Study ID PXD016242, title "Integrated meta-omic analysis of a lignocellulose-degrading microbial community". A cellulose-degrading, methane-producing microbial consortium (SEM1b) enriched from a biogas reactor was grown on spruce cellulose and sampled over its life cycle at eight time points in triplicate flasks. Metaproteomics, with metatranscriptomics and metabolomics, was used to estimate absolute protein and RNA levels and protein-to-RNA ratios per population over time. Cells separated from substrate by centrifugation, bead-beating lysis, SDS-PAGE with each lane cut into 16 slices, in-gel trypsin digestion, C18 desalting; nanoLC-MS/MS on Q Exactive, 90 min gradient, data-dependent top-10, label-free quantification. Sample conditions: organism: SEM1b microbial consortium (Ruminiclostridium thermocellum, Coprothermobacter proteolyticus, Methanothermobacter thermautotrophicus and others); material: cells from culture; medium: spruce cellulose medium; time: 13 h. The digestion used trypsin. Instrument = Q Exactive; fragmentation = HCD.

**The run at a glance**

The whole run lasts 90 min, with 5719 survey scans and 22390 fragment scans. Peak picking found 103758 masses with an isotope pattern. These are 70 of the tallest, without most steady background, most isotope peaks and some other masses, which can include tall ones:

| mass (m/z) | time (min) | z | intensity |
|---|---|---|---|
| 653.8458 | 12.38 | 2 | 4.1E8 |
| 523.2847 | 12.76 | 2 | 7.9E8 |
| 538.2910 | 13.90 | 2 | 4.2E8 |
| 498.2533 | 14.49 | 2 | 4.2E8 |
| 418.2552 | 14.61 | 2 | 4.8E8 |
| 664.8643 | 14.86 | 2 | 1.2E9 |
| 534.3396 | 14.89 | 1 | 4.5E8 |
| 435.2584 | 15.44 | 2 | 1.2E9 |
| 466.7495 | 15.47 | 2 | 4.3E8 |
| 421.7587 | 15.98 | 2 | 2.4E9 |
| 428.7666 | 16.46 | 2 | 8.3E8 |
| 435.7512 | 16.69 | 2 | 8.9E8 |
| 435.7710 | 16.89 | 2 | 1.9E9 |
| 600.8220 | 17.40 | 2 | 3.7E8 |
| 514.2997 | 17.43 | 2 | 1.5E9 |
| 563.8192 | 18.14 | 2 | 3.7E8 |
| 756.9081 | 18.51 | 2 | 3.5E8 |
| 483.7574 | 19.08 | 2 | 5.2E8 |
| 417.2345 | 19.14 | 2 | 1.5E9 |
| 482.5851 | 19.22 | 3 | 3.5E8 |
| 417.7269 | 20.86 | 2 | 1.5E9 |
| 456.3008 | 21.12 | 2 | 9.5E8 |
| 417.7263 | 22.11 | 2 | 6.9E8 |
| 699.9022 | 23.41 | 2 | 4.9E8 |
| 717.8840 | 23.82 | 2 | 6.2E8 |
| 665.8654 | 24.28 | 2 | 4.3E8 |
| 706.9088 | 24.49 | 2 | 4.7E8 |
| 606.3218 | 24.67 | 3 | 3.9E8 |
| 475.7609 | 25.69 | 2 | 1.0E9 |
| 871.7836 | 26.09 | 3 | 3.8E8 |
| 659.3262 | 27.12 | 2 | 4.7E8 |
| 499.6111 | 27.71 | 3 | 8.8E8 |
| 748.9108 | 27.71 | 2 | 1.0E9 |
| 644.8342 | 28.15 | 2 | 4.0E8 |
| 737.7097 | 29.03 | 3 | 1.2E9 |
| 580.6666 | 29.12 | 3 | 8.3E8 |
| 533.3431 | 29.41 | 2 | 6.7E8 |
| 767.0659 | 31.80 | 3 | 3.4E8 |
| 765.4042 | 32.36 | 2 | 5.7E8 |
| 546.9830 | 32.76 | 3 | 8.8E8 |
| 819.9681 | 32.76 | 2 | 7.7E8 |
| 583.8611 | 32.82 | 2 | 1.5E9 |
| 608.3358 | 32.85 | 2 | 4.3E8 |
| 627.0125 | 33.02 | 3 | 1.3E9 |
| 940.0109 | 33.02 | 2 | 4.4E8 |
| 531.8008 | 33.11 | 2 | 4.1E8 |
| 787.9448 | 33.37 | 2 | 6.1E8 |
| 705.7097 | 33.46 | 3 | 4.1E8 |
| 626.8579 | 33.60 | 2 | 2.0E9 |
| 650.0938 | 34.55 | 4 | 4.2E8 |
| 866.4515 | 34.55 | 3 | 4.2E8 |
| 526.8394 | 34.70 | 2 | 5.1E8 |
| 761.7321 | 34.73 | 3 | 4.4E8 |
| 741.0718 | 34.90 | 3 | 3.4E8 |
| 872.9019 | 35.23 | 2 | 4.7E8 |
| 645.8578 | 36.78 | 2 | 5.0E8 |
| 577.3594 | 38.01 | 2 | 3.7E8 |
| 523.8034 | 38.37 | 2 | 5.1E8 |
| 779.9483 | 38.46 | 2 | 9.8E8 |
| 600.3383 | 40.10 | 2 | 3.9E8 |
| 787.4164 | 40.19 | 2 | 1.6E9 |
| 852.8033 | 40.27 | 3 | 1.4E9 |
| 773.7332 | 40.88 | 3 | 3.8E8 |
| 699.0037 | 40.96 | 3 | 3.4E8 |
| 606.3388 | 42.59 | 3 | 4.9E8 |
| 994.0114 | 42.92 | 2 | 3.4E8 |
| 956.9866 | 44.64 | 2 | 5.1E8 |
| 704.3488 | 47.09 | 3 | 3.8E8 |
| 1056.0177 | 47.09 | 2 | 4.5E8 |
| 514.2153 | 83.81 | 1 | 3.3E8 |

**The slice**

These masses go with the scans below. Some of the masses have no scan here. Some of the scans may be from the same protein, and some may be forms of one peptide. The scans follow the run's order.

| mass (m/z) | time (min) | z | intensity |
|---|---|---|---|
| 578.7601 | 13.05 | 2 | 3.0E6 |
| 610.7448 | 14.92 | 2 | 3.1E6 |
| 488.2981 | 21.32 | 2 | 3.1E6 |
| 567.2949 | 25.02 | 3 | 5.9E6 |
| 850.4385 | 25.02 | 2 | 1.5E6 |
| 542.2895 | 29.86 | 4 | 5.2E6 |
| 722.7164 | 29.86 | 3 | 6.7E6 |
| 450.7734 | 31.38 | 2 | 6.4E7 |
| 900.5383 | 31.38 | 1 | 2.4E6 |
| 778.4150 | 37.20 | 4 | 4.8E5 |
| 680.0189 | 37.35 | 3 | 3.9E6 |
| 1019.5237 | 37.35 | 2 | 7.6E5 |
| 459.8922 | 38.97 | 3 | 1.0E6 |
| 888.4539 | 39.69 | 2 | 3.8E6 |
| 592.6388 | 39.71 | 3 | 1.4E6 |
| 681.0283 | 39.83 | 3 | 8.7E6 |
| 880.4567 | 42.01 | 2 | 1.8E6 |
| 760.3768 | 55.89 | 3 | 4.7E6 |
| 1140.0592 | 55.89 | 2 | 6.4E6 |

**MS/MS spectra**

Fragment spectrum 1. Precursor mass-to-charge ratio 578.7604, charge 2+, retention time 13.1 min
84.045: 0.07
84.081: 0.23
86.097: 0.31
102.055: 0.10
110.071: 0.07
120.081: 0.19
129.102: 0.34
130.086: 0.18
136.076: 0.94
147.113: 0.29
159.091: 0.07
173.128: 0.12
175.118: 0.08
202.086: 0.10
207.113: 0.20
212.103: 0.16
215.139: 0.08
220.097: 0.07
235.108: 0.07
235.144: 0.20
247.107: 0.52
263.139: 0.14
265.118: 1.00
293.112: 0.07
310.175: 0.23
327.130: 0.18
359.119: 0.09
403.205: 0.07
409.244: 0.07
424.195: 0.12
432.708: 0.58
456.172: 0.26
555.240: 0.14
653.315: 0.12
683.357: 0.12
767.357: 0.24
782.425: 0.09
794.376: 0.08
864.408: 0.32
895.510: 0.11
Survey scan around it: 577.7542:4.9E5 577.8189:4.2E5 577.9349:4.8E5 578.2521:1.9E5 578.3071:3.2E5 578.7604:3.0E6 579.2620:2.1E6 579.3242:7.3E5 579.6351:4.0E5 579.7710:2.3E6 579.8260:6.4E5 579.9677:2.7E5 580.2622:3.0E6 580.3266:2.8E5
Best match: EYPNDEVYK 99%
Source protein: Extracellular solute-binding protein family 3 (Cthe_2789, A3DJ59, Acetivibrio thermocellus)
Ion assignments:
immonium E-H2O	84.045
immonium K-NH3	84.081
a_1	102.055
y_1-H2O	129.102
y_1-NH3	130.086
immonium Y	136.076
y_1	147.113
internal PN	212.103
internal VY-CO	235.144
internal VY	263.139
a_2	265.118
b_2	293.112
y_2	310.175
internal PND	327.130
internal NDE	359.119
y_3	409.244
y_7-NH3^2+	424.195
y_7^2+	432.708
internal PNDE	456.172
internal PNDEV	555.240
y_5	653.315
y_6	767.357
y_7	864.408

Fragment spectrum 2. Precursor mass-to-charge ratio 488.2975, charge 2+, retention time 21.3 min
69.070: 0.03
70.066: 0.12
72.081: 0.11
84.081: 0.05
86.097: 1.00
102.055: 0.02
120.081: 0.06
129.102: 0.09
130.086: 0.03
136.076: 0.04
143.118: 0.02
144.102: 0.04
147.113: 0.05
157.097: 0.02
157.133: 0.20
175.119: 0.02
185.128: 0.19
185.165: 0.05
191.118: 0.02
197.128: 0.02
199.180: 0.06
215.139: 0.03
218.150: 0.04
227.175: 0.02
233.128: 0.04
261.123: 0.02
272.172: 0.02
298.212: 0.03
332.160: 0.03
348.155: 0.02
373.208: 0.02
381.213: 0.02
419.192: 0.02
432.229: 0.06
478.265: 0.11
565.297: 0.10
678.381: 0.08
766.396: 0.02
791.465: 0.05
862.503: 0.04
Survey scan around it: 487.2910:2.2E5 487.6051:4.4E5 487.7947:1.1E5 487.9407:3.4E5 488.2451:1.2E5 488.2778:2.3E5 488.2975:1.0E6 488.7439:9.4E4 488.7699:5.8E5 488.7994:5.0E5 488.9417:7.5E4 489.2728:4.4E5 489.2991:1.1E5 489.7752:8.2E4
Best match: IALLDFGVK 90%
Source protein: Carbamoyl phosphate synthase small chain (carA, L7VMY1, Thermoclostridium stercorarium)
Ion assignments:
immonium V	72.081
immonium K-NH3	84.081
immonium L/I	86.097
immonium F	120.081
y_1-H2O	129.102
y_1-NH3	130.086
y_1	147.113
internal GV	157.097
a_2	157.133
b_2	185.128
internal LL-CO	199.180
internal LL	227.175
b_3	298.212
internal DFGV	419.192
y_5	565.297
y_6	678.381
y_7	791.465
y_8	862.503

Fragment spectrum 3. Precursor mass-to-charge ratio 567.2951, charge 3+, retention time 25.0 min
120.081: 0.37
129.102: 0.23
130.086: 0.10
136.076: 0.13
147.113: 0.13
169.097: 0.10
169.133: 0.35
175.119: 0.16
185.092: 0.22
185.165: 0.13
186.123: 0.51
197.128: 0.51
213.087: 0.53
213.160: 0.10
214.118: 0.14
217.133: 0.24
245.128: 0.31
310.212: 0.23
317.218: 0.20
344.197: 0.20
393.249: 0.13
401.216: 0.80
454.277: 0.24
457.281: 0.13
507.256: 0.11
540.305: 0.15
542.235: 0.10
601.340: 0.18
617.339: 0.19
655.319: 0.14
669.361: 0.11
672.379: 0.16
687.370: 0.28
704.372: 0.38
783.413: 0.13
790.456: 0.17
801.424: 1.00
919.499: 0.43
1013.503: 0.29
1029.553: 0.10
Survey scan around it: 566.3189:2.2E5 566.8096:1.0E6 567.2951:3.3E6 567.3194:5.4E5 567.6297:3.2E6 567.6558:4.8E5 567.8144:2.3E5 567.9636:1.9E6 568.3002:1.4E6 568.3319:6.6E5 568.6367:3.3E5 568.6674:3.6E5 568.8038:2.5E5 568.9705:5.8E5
Best match: FPVLTEPDPSYHGLK 99%
Source protein: O-acetylhomoserine/O-acetylserine sulfhydrylase (Cthe_1842, A3DGI4, Acetivibrio thermocellus)
Ion assignments:
immonium F	120.081
y_1-H2O	129.102
y_1-NH3	130.086
immonium Y	136.076
y_1	147.113
internal PV-CO	169.133
internal PS	185.092
internal VL-CO	185.165
internal PV	197.128
internal PD	213.087
internal VL	213.160
a_2	217.133
b_2	245.128
internal PVL	310.212
y_3	317.218
b_3	344.197
y_7^2+	401.216
y_4	454.277
b_4	457.281
y_9^2+	507.256
internal PVLTE	540.305
internal PSYHG	542.235
y_5	617.339
internal PSYHGL	655.319
b_6-H2O	669.361
b_6	687.370
y_6	704.372
y_7-H2O	783.413
y_7	801.424
y_9	1013.503

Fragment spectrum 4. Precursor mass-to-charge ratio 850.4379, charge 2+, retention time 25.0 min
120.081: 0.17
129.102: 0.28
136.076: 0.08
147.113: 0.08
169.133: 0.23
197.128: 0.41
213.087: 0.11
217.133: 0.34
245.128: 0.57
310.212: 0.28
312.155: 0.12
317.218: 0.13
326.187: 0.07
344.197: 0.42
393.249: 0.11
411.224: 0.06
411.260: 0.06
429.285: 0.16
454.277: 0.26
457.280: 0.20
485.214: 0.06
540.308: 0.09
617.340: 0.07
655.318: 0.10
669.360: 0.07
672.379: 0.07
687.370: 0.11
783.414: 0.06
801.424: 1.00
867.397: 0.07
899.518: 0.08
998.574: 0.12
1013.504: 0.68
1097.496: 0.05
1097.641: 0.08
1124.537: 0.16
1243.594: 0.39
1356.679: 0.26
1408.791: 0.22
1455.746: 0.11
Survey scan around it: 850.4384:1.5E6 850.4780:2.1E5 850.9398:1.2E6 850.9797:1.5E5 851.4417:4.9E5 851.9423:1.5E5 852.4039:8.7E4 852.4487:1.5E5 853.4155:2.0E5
The same neutral mass as scan 3, in a different charge state and at about the same time. Recurring here: that scan's b_4, b_6, y_1, y_3, y_4, y_5, y_7 and y_9.
Best match: FPVLTEPDPSYHGLK 99%
Source protein: O-acetylhomoserine/O-acetylserine sulfhydrylase (Cthe_1842, A3DGI4, Acetivibrio thermocellus)
Ion assignments:
immonium F	120.081
y_1-H2O	129.102
immonium Y	136.076
y_1	147.113
internal PV-CO	169.133
internal PV	197.128
internal PD	213.087
a_2	217.133
b_2	245.128
internal PVL	310.212
y_3	317.218
b_3-H2O	326.187
b_3	344.197
internal PVLT	411.260
a_4	429.285
y_4	454.277
b_4	457.280
internal PSYH	485.214
y_5	617.340
internal PSYHGL	655.318
b_6-H2O	669.360
b_6	687.370
y_7-H2O	783.414
y_7	801.424
y_9	1013.504
y_10-H2O	1124.537
y_11	1243.594
y_12	1356.679
y_13	1455.746

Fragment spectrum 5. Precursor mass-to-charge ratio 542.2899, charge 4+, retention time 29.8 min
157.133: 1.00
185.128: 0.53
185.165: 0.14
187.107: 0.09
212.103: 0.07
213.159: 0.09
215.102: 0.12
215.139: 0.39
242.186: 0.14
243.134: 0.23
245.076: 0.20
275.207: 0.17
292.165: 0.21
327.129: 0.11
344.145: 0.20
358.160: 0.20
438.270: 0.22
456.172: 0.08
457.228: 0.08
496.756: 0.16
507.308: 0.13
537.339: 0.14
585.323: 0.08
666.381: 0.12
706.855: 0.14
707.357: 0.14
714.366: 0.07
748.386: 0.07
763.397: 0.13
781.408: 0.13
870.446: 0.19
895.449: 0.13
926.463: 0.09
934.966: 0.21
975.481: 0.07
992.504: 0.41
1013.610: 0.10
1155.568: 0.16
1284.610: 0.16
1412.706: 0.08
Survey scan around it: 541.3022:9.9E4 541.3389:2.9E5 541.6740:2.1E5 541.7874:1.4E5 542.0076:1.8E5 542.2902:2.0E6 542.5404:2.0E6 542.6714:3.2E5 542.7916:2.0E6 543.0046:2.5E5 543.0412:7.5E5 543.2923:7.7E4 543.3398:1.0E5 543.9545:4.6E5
Best match: LALEDVLKEYPNDEVYKK 99%
Source protein: Extracellular solute-binding protein family 3 (Cthe_2789, A3DJ59, Acetivibrio thermocellus)
Ion assignments:
a_2	157.133
b_2	185.128
internal VL-CO	185.165
internal DV-CO	187.107
internal PN	212.103
internal VL	213.159
internal DV	215.102
internal LE-CO	215.139
internal LK	242.186
internal LE	243.134
internal ED	245.076
y_2	275.207
internal YK	292.165
internal PND	327.129
internal EDV	344.145
internal LED	358.160
y_3	438.270
internal PNDE	456.172
internal LEDV	457.228
y_8^2+	496.756
y_4	537.339
y_5	666.381
y_11^2+	706.855
y_11^2+ isotope	707.357
y_12^2+	763.397
y_6	781.408
y_14^2+	870.446
y_7	895.449
y_15^2+	934.966
y_8-NH3	975.481
y_8	992.504
y_9	1155.568
y_10	1284.610
y_11	1412.706

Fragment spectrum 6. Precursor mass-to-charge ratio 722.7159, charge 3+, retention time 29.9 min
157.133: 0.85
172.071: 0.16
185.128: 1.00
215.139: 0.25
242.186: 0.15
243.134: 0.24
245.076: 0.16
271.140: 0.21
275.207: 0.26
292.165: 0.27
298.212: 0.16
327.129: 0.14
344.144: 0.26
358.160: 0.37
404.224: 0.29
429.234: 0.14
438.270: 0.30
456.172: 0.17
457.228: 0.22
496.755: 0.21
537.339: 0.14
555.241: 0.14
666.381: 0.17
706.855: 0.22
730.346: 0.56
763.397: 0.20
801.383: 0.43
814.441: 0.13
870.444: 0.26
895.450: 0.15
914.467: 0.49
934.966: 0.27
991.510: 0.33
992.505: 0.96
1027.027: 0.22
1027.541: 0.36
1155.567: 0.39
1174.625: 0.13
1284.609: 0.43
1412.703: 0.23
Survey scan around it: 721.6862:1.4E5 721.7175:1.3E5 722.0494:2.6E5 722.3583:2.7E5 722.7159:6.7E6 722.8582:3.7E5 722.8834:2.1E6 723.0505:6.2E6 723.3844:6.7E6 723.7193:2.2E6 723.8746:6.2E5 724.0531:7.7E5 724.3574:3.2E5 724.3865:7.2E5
The same neutral mass as scan 5, at another charge and at about the same time. Recurring here: scan 5's y_8^2+, y_9, y_10, y_11, y_11^2+, y_12^2+, y_14^2+ and y_15^2+.
Best match: LALEDVLKEYPNDEVYKK 99%
Source protein: Extracellular solute-binding protein family 3 (Cthe_2789, A3DJ59, Acetivibrio thermocellus)
Ion assignments:
a_2	157.133
b_2	185.128
internal LE-CO	215.139
internal LK	242.186
internal LE	243.134
internal ED	245.076
y_2	275.207
internal YK	292.165
b_3	298.212
internal PND	327.129
internal EDV	344.144
internal LED	358.160
y_3	438.270
internal PNDE	456.172
internal LEDV	457.228
y_8^2+	496.755
y_4	537.339
internal PNDEV	555.241
y_5	666.381
y_11^2+	706.855
y_12^2+	763.397
y_14^2+	870.444
y_7	895.450
y_15^2+	934.966
y_16^2+	991.510
y_8	992.505
y_17^2+	1027.027
y_9	1155.567
b_10	1174.625
y_10	1284.609
y_11	1412.703
Looks chimeric with: GNVFILAPNDGTAR (2+), giving b_2 172.071, b_3 271.140, y_4 404.224, y_7 730.346, y_8 801.383, y_9 914.467

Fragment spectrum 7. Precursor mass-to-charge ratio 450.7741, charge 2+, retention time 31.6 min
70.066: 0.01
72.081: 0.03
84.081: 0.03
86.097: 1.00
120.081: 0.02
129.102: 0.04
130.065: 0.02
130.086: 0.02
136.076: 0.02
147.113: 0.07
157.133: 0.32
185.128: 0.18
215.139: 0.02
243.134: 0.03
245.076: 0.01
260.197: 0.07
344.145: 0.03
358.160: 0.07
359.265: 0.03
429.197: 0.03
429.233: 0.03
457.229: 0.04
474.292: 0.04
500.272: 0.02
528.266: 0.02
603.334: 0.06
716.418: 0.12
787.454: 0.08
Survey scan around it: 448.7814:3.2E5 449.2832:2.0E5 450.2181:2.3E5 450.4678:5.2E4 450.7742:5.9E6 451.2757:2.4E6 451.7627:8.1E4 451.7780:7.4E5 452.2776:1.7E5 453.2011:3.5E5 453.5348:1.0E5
Best match: LALEDVLK 99%
Source protein: Extracellular solute-binding protein family 3 (Cthe_2789, A3DJ59, Acetivibrio thermocellus)
Ion assignments:
immonium V	72.081
immonium K-NH3	84.081
immonium L/I	86.097
y_1-H2O	129.102
y_1-NH3	130.086
y_1	147.113
a_2	157.133
b_2	185.128
internal LE-CO	215.139
internal LE	243.134
internal ED	245.076
y_2	260.197
internal EDV	344.145
internal LED	358.160
y_3	359.265
internal ALED	429.197
internal LEDV	457.229
y_4	474.292
y_5	603.334
y_6	716.418
y_7	787.454

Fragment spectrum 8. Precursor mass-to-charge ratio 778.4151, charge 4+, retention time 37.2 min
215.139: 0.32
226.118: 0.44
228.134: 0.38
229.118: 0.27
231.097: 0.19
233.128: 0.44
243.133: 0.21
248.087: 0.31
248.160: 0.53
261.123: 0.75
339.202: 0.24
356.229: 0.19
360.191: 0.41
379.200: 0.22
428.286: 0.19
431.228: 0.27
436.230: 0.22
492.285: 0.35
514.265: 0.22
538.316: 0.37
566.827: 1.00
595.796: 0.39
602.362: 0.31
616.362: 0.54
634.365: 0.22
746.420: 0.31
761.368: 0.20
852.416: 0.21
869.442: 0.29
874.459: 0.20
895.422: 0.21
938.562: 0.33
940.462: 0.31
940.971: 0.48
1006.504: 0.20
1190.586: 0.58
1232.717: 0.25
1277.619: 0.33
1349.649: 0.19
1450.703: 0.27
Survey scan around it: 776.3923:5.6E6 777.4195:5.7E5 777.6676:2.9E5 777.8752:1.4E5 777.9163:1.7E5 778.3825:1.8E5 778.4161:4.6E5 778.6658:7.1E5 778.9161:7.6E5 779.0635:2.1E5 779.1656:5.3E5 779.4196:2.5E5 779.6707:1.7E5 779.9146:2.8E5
Best match: KNIVEIVAAHGVPYVATASPSHYVDLMTK 90%
Source protein: Pyruvate synthase subunit PorB (Pyruvate oxidoreductasebeta chain) (POR) (Pyruvic-ferredoxin oxidoreductase subunit beta) (COPRO5265_1196, B5Y9Q7, Coprothermobacter proteolyticus)
Ion assignments:
internal EI-CO	215.139
b_2-NH3	226.118
internal NI	228.134
internal VE	229.118
internal PY-CO	233.128
internal EI	243.133
y_2	248.160
internal PY	261.123
b_3-NH3	339.202
b_3	356.229
internal VPY	360.191
y_3	379.200
internal PYVA	431.228
y_4	492.285
b_10^2+	538.316
b_11^2+	566.827
y_10^2+	595.796
b_12^2+	616.362
b_14^2+	746.420
y_7-NH3	852.416
y_7	869.442
b_9	938.562
y_17^2+	940.462
y_17^2+ isotope	940.971
y_8	1006.504
y_10	1190.586
y_11	1277.619

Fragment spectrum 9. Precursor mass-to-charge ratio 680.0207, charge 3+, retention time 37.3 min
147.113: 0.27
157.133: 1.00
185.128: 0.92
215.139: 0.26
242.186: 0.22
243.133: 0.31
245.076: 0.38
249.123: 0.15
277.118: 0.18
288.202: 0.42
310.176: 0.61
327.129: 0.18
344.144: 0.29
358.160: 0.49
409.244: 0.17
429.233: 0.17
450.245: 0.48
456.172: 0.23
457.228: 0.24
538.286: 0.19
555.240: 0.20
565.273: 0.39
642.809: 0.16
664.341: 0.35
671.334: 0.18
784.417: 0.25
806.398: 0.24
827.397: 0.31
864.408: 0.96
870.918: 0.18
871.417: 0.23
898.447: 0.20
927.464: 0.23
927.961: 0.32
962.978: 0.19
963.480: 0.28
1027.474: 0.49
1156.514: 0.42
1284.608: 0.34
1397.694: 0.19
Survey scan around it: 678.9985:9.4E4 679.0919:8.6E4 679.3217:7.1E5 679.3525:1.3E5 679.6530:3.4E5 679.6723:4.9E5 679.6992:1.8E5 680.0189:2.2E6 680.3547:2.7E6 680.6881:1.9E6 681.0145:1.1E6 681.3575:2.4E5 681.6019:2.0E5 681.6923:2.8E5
Against scan 6, this peptide measures about 128.09 Da lighter. Shared peaks include scan 6's b_2. Moved by the same mass: scan 6's y_4 to 409.244 (y_3 here), y_5 to 538.286 (y_4 here), y_8 to 864.408 (y_7 here), y_9 to 1027.474 (y_8 here), y_10 to 1156.514 (y_9 here).
Best match: LALEDVLKEYPNDEVYK 99%
Source protein: Extracellular solute-binding protein family 3 (Cthe_2789, A3DJ59, Acetivibrio thermocellus)
Ion assignments:
y_1	147.113
a_2	157.133
b_2	185.128
internal LE-CO	215.139
internal LK	242.186
internal LE	243.133
internal ED	245.076
y_2	310.176
internal PND	327.129
internal EDV	344.144
internal LED	358.160
y_3	409.244
internal PNDE	456.172
internal LEDV	457.228
y_4	538.286
internal PNDEV	555.240
y_10^2+	642.809
y_13^2+	806.398
y_7	864.408
y_14^2+	870.918
y_14^2+ isotope	871.417
y_15^2+	927.464
y_15^2+ isotope	927.961
y_16^2+	962.978
y_16^2+ isotope	963.480
y_8	1027.474
y_9	1156.514
y_10	1284.608
y_11	1397.694

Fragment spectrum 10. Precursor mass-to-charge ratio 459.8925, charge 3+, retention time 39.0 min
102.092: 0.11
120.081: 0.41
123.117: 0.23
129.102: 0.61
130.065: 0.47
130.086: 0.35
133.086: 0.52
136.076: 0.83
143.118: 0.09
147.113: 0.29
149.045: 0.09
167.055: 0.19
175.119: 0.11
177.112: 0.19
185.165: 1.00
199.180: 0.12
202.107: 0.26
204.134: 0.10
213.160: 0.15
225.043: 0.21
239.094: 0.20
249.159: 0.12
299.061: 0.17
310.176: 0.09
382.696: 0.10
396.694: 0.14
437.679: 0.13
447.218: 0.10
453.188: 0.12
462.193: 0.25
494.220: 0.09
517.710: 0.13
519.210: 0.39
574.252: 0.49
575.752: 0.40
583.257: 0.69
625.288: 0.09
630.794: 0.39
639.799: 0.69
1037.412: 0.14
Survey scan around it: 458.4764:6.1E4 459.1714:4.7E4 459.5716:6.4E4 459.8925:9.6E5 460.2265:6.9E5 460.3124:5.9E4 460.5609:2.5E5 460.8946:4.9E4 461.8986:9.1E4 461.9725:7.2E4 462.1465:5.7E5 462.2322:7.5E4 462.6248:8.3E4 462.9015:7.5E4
Best match: none found

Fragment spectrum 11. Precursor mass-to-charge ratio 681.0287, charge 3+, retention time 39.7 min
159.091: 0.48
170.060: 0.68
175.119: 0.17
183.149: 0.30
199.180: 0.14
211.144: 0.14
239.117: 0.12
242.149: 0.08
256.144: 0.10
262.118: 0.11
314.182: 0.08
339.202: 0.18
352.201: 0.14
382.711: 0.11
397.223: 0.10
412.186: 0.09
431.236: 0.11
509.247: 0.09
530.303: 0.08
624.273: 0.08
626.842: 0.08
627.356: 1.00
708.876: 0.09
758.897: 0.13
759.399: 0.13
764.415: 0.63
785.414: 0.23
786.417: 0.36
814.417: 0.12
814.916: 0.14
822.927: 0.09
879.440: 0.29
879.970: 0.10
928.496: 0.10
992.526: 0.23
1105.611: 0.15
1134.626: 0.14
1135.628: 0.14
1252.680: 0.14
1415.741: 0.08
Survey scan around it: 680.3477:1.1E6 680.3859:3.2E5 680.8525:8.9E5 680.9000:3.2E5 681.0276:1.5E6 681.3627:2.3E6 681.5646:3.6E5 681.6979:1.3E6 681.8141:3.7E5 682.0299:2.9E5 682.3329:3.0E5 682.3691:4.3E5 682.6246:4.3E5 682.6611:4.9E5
Best match: WPLQTYFLLDHPVQQR 99%
Source protein: L-asparaginase, thermolabile (COPRO5265_0593, B5Y852, Coprothermobacter proteolyticus)
Ion assignments:
immonium W	159.091
y_1	175.119
internal PL-CO	183.149
internal PL	211.144
internal LQ	242.149
a_2	256.144
y_5^2+	314.182
internal PLQ	339.202
y_6^2+	382.711
b_3	397.223
internal TYF	412.186
y_3	431.236
y_4	530.303
y_10^2+	626.842
y_5	627.356
y_12^2+	758.897
y_12^2+ isotope	759.399
y_6	764.415
y_13-NH3^2+	814.417
y_13-NH3^2+ isotope	814.916
y_13^2+	822.927
y_7	879.440
y_8	992.526
y_9	1105.611
y_10	1252.680
y_11	1415.741

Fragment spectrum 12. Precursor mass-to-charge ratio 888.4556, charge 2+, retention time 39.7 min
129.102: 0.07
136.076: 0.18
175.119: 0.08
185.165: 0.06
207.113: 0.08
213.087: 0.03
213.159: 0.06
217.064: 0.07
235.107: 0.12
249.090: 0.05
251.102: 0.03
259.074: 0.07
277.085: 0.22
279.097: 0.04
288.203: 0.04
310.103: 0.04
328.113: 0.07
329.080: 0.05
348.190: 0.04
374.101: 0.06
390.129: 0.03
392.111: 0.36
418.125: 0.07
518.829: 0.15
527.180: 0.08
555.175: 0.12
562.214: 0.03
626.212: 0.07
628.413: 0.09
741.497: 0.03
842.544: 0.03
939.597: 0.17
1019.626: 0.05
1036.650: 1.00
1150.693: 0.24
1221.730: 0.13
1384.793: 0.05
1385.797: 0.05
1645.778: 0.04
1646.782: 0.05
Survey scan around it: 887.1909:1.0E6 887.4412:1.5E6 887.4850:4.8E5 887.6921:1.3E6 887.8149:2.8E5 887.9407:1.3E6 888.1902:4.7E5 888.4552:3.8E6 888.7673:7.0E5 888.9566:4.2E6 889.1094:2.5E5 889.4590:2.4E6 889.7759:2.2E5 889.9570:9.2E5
Best match: M[Oxidation]EDYANPPTLGALVLR 99%
Source protein: L-asparaginase, thermolabile (COPRO5265_0593, B5Y852, Coprothermobacter proteolyticus)
Ion assignments:
immonium Y	136.076
y_1	175.119
internal LV-CO	185.165
internal YA-CO	207.113
b_2-CH4SO	213.087
internal LV	213.159
internal YA	235.107
a_2	249.090
internal DY-CO	251.102
b_2-H2O	259.074
b_2	277.085
internal DY	279.097
y_2	288.203
b_3-CH4SO	328.113
b_3-H2O	374.101
b_3	392.111
y_10^2+	518.829
a_4	527.180
b_4	555.175
b_5-CH4SO	562.214
b_5	626.212
y_6	628.413
y_7	741.497
y_8	842.544
y_9	939.597
y_10-NH3	1019.626
y_10	1036.650
y_11	1150.693
y_12	1221.730
y_13	1384.793
y_13 isotope	1385.797

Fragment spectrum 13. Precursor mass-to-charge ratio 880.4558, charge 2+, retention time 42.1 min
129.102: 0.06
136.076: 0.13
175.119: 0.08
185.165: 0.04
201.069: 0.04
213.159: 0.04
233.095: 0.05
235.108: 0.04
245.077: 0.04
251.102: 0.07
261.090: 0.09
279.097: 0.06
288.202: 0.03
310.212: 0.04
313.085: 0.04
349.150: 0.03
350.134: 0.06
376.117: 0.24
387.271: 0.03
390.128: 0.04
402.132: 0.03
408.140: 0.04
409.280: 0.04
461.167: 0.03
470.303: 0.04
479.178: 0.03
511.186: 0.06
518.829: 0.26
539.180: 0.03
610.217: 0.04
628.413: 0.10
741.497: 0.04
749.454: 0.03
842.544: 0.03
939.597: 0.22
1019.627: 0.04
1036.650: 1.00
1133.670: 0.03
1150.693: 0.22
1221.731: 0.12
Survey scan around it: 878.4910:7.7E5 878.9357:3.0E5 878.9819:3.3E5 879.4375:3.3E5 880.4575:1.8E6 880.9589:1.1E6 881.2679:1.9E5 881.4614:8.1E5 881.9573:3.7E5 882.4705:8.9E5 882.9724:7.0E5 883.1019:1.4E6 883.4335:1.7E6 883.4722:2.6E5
Relative to scan 12, this peptide measures about 16.00 Da lighter. Shared peaks include that scan's y_6, y_7, y_8, y_9, y_10, y_10^2+, y_11 and y_12. Shifted by that mass: that scan's b_2 to 261.090, b_3 to 376.117, b_4 to 539.180, b_5 to 610.217.
Best match: MEDYANPPTLGALVLR 99%
Source protein: L-asparaginase, thermolabile (COPRO5265_0593, B5Y852, Coprothermobacter proteolyticus)
Ion assignments:
immonium Y	136.076
y_1	175.119
internal LV-CO	185.165
internal LV	213.159
a_2	233.095
internal YA	235.108
internal ED	245.077
internal DY-CO	251.102
b_2	261.090
internal DY	279.097
y_2	288.202
internal YAN	349.150
internal DYA	350.134
b_3	376.117
y_3	387.271
internal EDY-H2O	390.128
internal EDY	408.140
y_9^2+	470.303
internal EDYA	479.178
a_4	511.186
y_10^2+	518.829
b_4	539.180
b_5	610.217
y_6	628.413
y_7	741.497
y_8	842.544
y_9	939.597
y_10-NH3	1019.627
y_10	1036.650
y_11-NH3	1133.670
y_11	1150.693
y_12	1221.731

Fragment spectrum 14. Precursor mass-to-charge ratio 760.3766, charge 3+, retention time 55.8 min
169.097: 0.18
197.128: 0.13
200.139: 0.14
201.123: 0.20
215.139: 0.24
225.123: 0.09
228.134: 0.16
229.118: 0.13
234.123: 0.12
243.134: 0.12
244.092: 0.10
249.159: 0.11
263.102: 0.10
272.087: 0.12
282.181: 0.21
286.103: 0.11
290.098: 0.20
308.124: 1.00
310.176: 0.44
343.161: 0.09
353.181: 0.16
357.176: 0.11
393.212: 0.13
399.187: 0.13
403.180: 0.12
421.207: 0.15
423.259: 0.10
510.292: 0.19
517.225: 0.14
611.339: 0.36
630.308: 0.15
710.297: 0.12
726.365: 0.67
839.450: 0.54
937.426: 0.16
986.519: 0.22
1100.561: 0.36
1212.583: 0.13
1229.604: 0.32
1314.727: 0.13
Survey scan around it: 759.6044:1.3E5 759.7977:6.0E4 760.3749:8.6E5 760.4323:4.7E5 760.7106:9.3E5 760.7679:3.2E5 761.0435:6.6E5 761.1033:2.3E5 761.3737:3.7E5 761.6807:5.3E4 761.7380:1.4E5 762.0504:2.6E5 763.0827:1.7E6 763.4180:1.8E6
Best match: SGYISSDLNIENFIDTSIYK 99%
Source protein: Extracellular solute-binding protein family 3 (Cthe_2789, A3DJ59, Acetivibrio thermocellus)
Ion assignments:
internal LN-CO	200.139
internal IS	201.123
internal IE-CO	215.139
internal IE-H2O	225.123
internal LN	228.134
internal DL	229.118
internal IE	243.134
internal EN	244.092
internal SSD-H2O	272.087
internal SSD	290.098
b_3	308.124
y_2	310.176
internal DLN	343.161
internal NIE	357.176
a_4	393.212
internal ISSD	403.180
b_4	421.207
y_3	423.259
y_4	510.292
y_5	611.339
b_7	710.297
y_6	726.365
y_7	839.450
b_9	937.426
y_8	986.519
y_9	1100.561
y_10-NH3	1212.583
y_10	1229.604

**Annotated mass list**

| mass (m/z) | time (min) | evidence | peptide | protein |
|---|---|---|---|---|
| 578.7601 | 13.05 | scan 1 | EYPNDEVYK | Extracellular solute-binding protein family 3 (A3DJ59) |
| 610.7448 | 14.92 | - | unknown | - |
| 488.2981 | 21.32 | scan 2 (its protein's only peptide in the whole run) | IALLDFGVK | carA (rests on one peptide) |
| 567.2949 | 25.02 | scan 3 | FPVLTEPDPSYHGLK | O-acetylhomoserine/O-acetylserine sulfhydrylase (A3DGI4) |
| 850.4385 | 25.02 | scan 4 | FPVLTEPDPSYHGLK | O-acetylhomoserine/O-acetylserine sulfhydrylase (A3DGI4) |
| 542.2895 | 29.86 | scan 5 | LALEDVLKEYPNDEVYKK | Extracellular solute-binding protein family 3 (A3DJ59) |
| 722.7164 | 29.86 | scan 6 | LALEDVLKEYPNDEVYKK | Extracellular solute-binding protein family 3 (A3DJ59) |
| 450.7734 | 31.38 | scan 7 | LALEDVLK | Extracellular solute-binding protein family 3 (A3DJ59) |
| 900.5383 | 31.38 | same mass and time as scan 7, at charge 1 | LALEDVLK | Extracellular solute-binding protein family 3 (A3DJ59) |
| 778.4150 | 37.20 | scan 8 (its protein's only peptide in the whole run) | KNIVEIVAAHGVPYVATASPSHYVDLMTK | Pyruvate synthase subunit PorB (Pyruvate oxidoreductasebeta chain) (POR) (Pyruvic-ferredoxin oxidoreductase subunit beta) (B5Y9Q7) (rests on one peptide) |
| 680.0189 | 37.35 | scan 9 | LALEDVLKEYPNDEVYK | Extracellular solute-binding protein family 3 (A3DJ59) |
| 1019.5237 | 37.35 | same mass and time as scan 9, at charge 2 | LALEDVLKEYPNDEVYK | Extracellular solute-binding protein family 3 (A3DJ59) |
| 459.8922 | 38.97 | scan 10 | unknown | - |
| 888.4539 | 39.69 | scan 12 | M[Oxidation]EDYANPPTLGALVLR | L-asparaginase, thermolabile (B5Y852) |
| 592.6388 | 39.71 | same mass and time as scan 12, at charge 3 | M[Oxidation]EDYANPPTLGALVLR | L-asparaginase, thermolabile (B5Y852) |
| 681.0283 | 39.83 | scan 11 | WPLQTYFLLDHPVQQR | L-asparaginase, thermolabile (B5Y852) |
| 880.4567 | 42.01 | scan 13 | MEDYANPPTLGALVLR | L-asparaginase, thermolabile (B5Y852) |
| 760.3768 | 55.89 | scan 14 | SGYISSDLNIENFIDTSIYK | Extracellular solute-binding protein family 3 (A3DJ59) |
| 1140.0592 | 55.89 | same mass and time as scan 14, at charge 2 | SGYISSDLNIENFIDTSIYK | Extracellular solute-binding protein family 3 (A3DJ59) |

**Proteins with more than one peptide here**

- Scans 1, 5, 6, 7, 9 and 14: 5 peptides of Extracellular solute-binding protein family 3 (Cthe_2789, A3DJ59, Acetivibrio thermocellus). These scans cover residues 316-353 of its 360 residues.
- Scans 11, 12 and 13: 2 peptides of L-asparaginase, thermolabile (COPRO5265_0593, B5Y852, Coprothermobacter proteolyticus). These scans cover residues 1-16 and 155-170 of its 350 residues.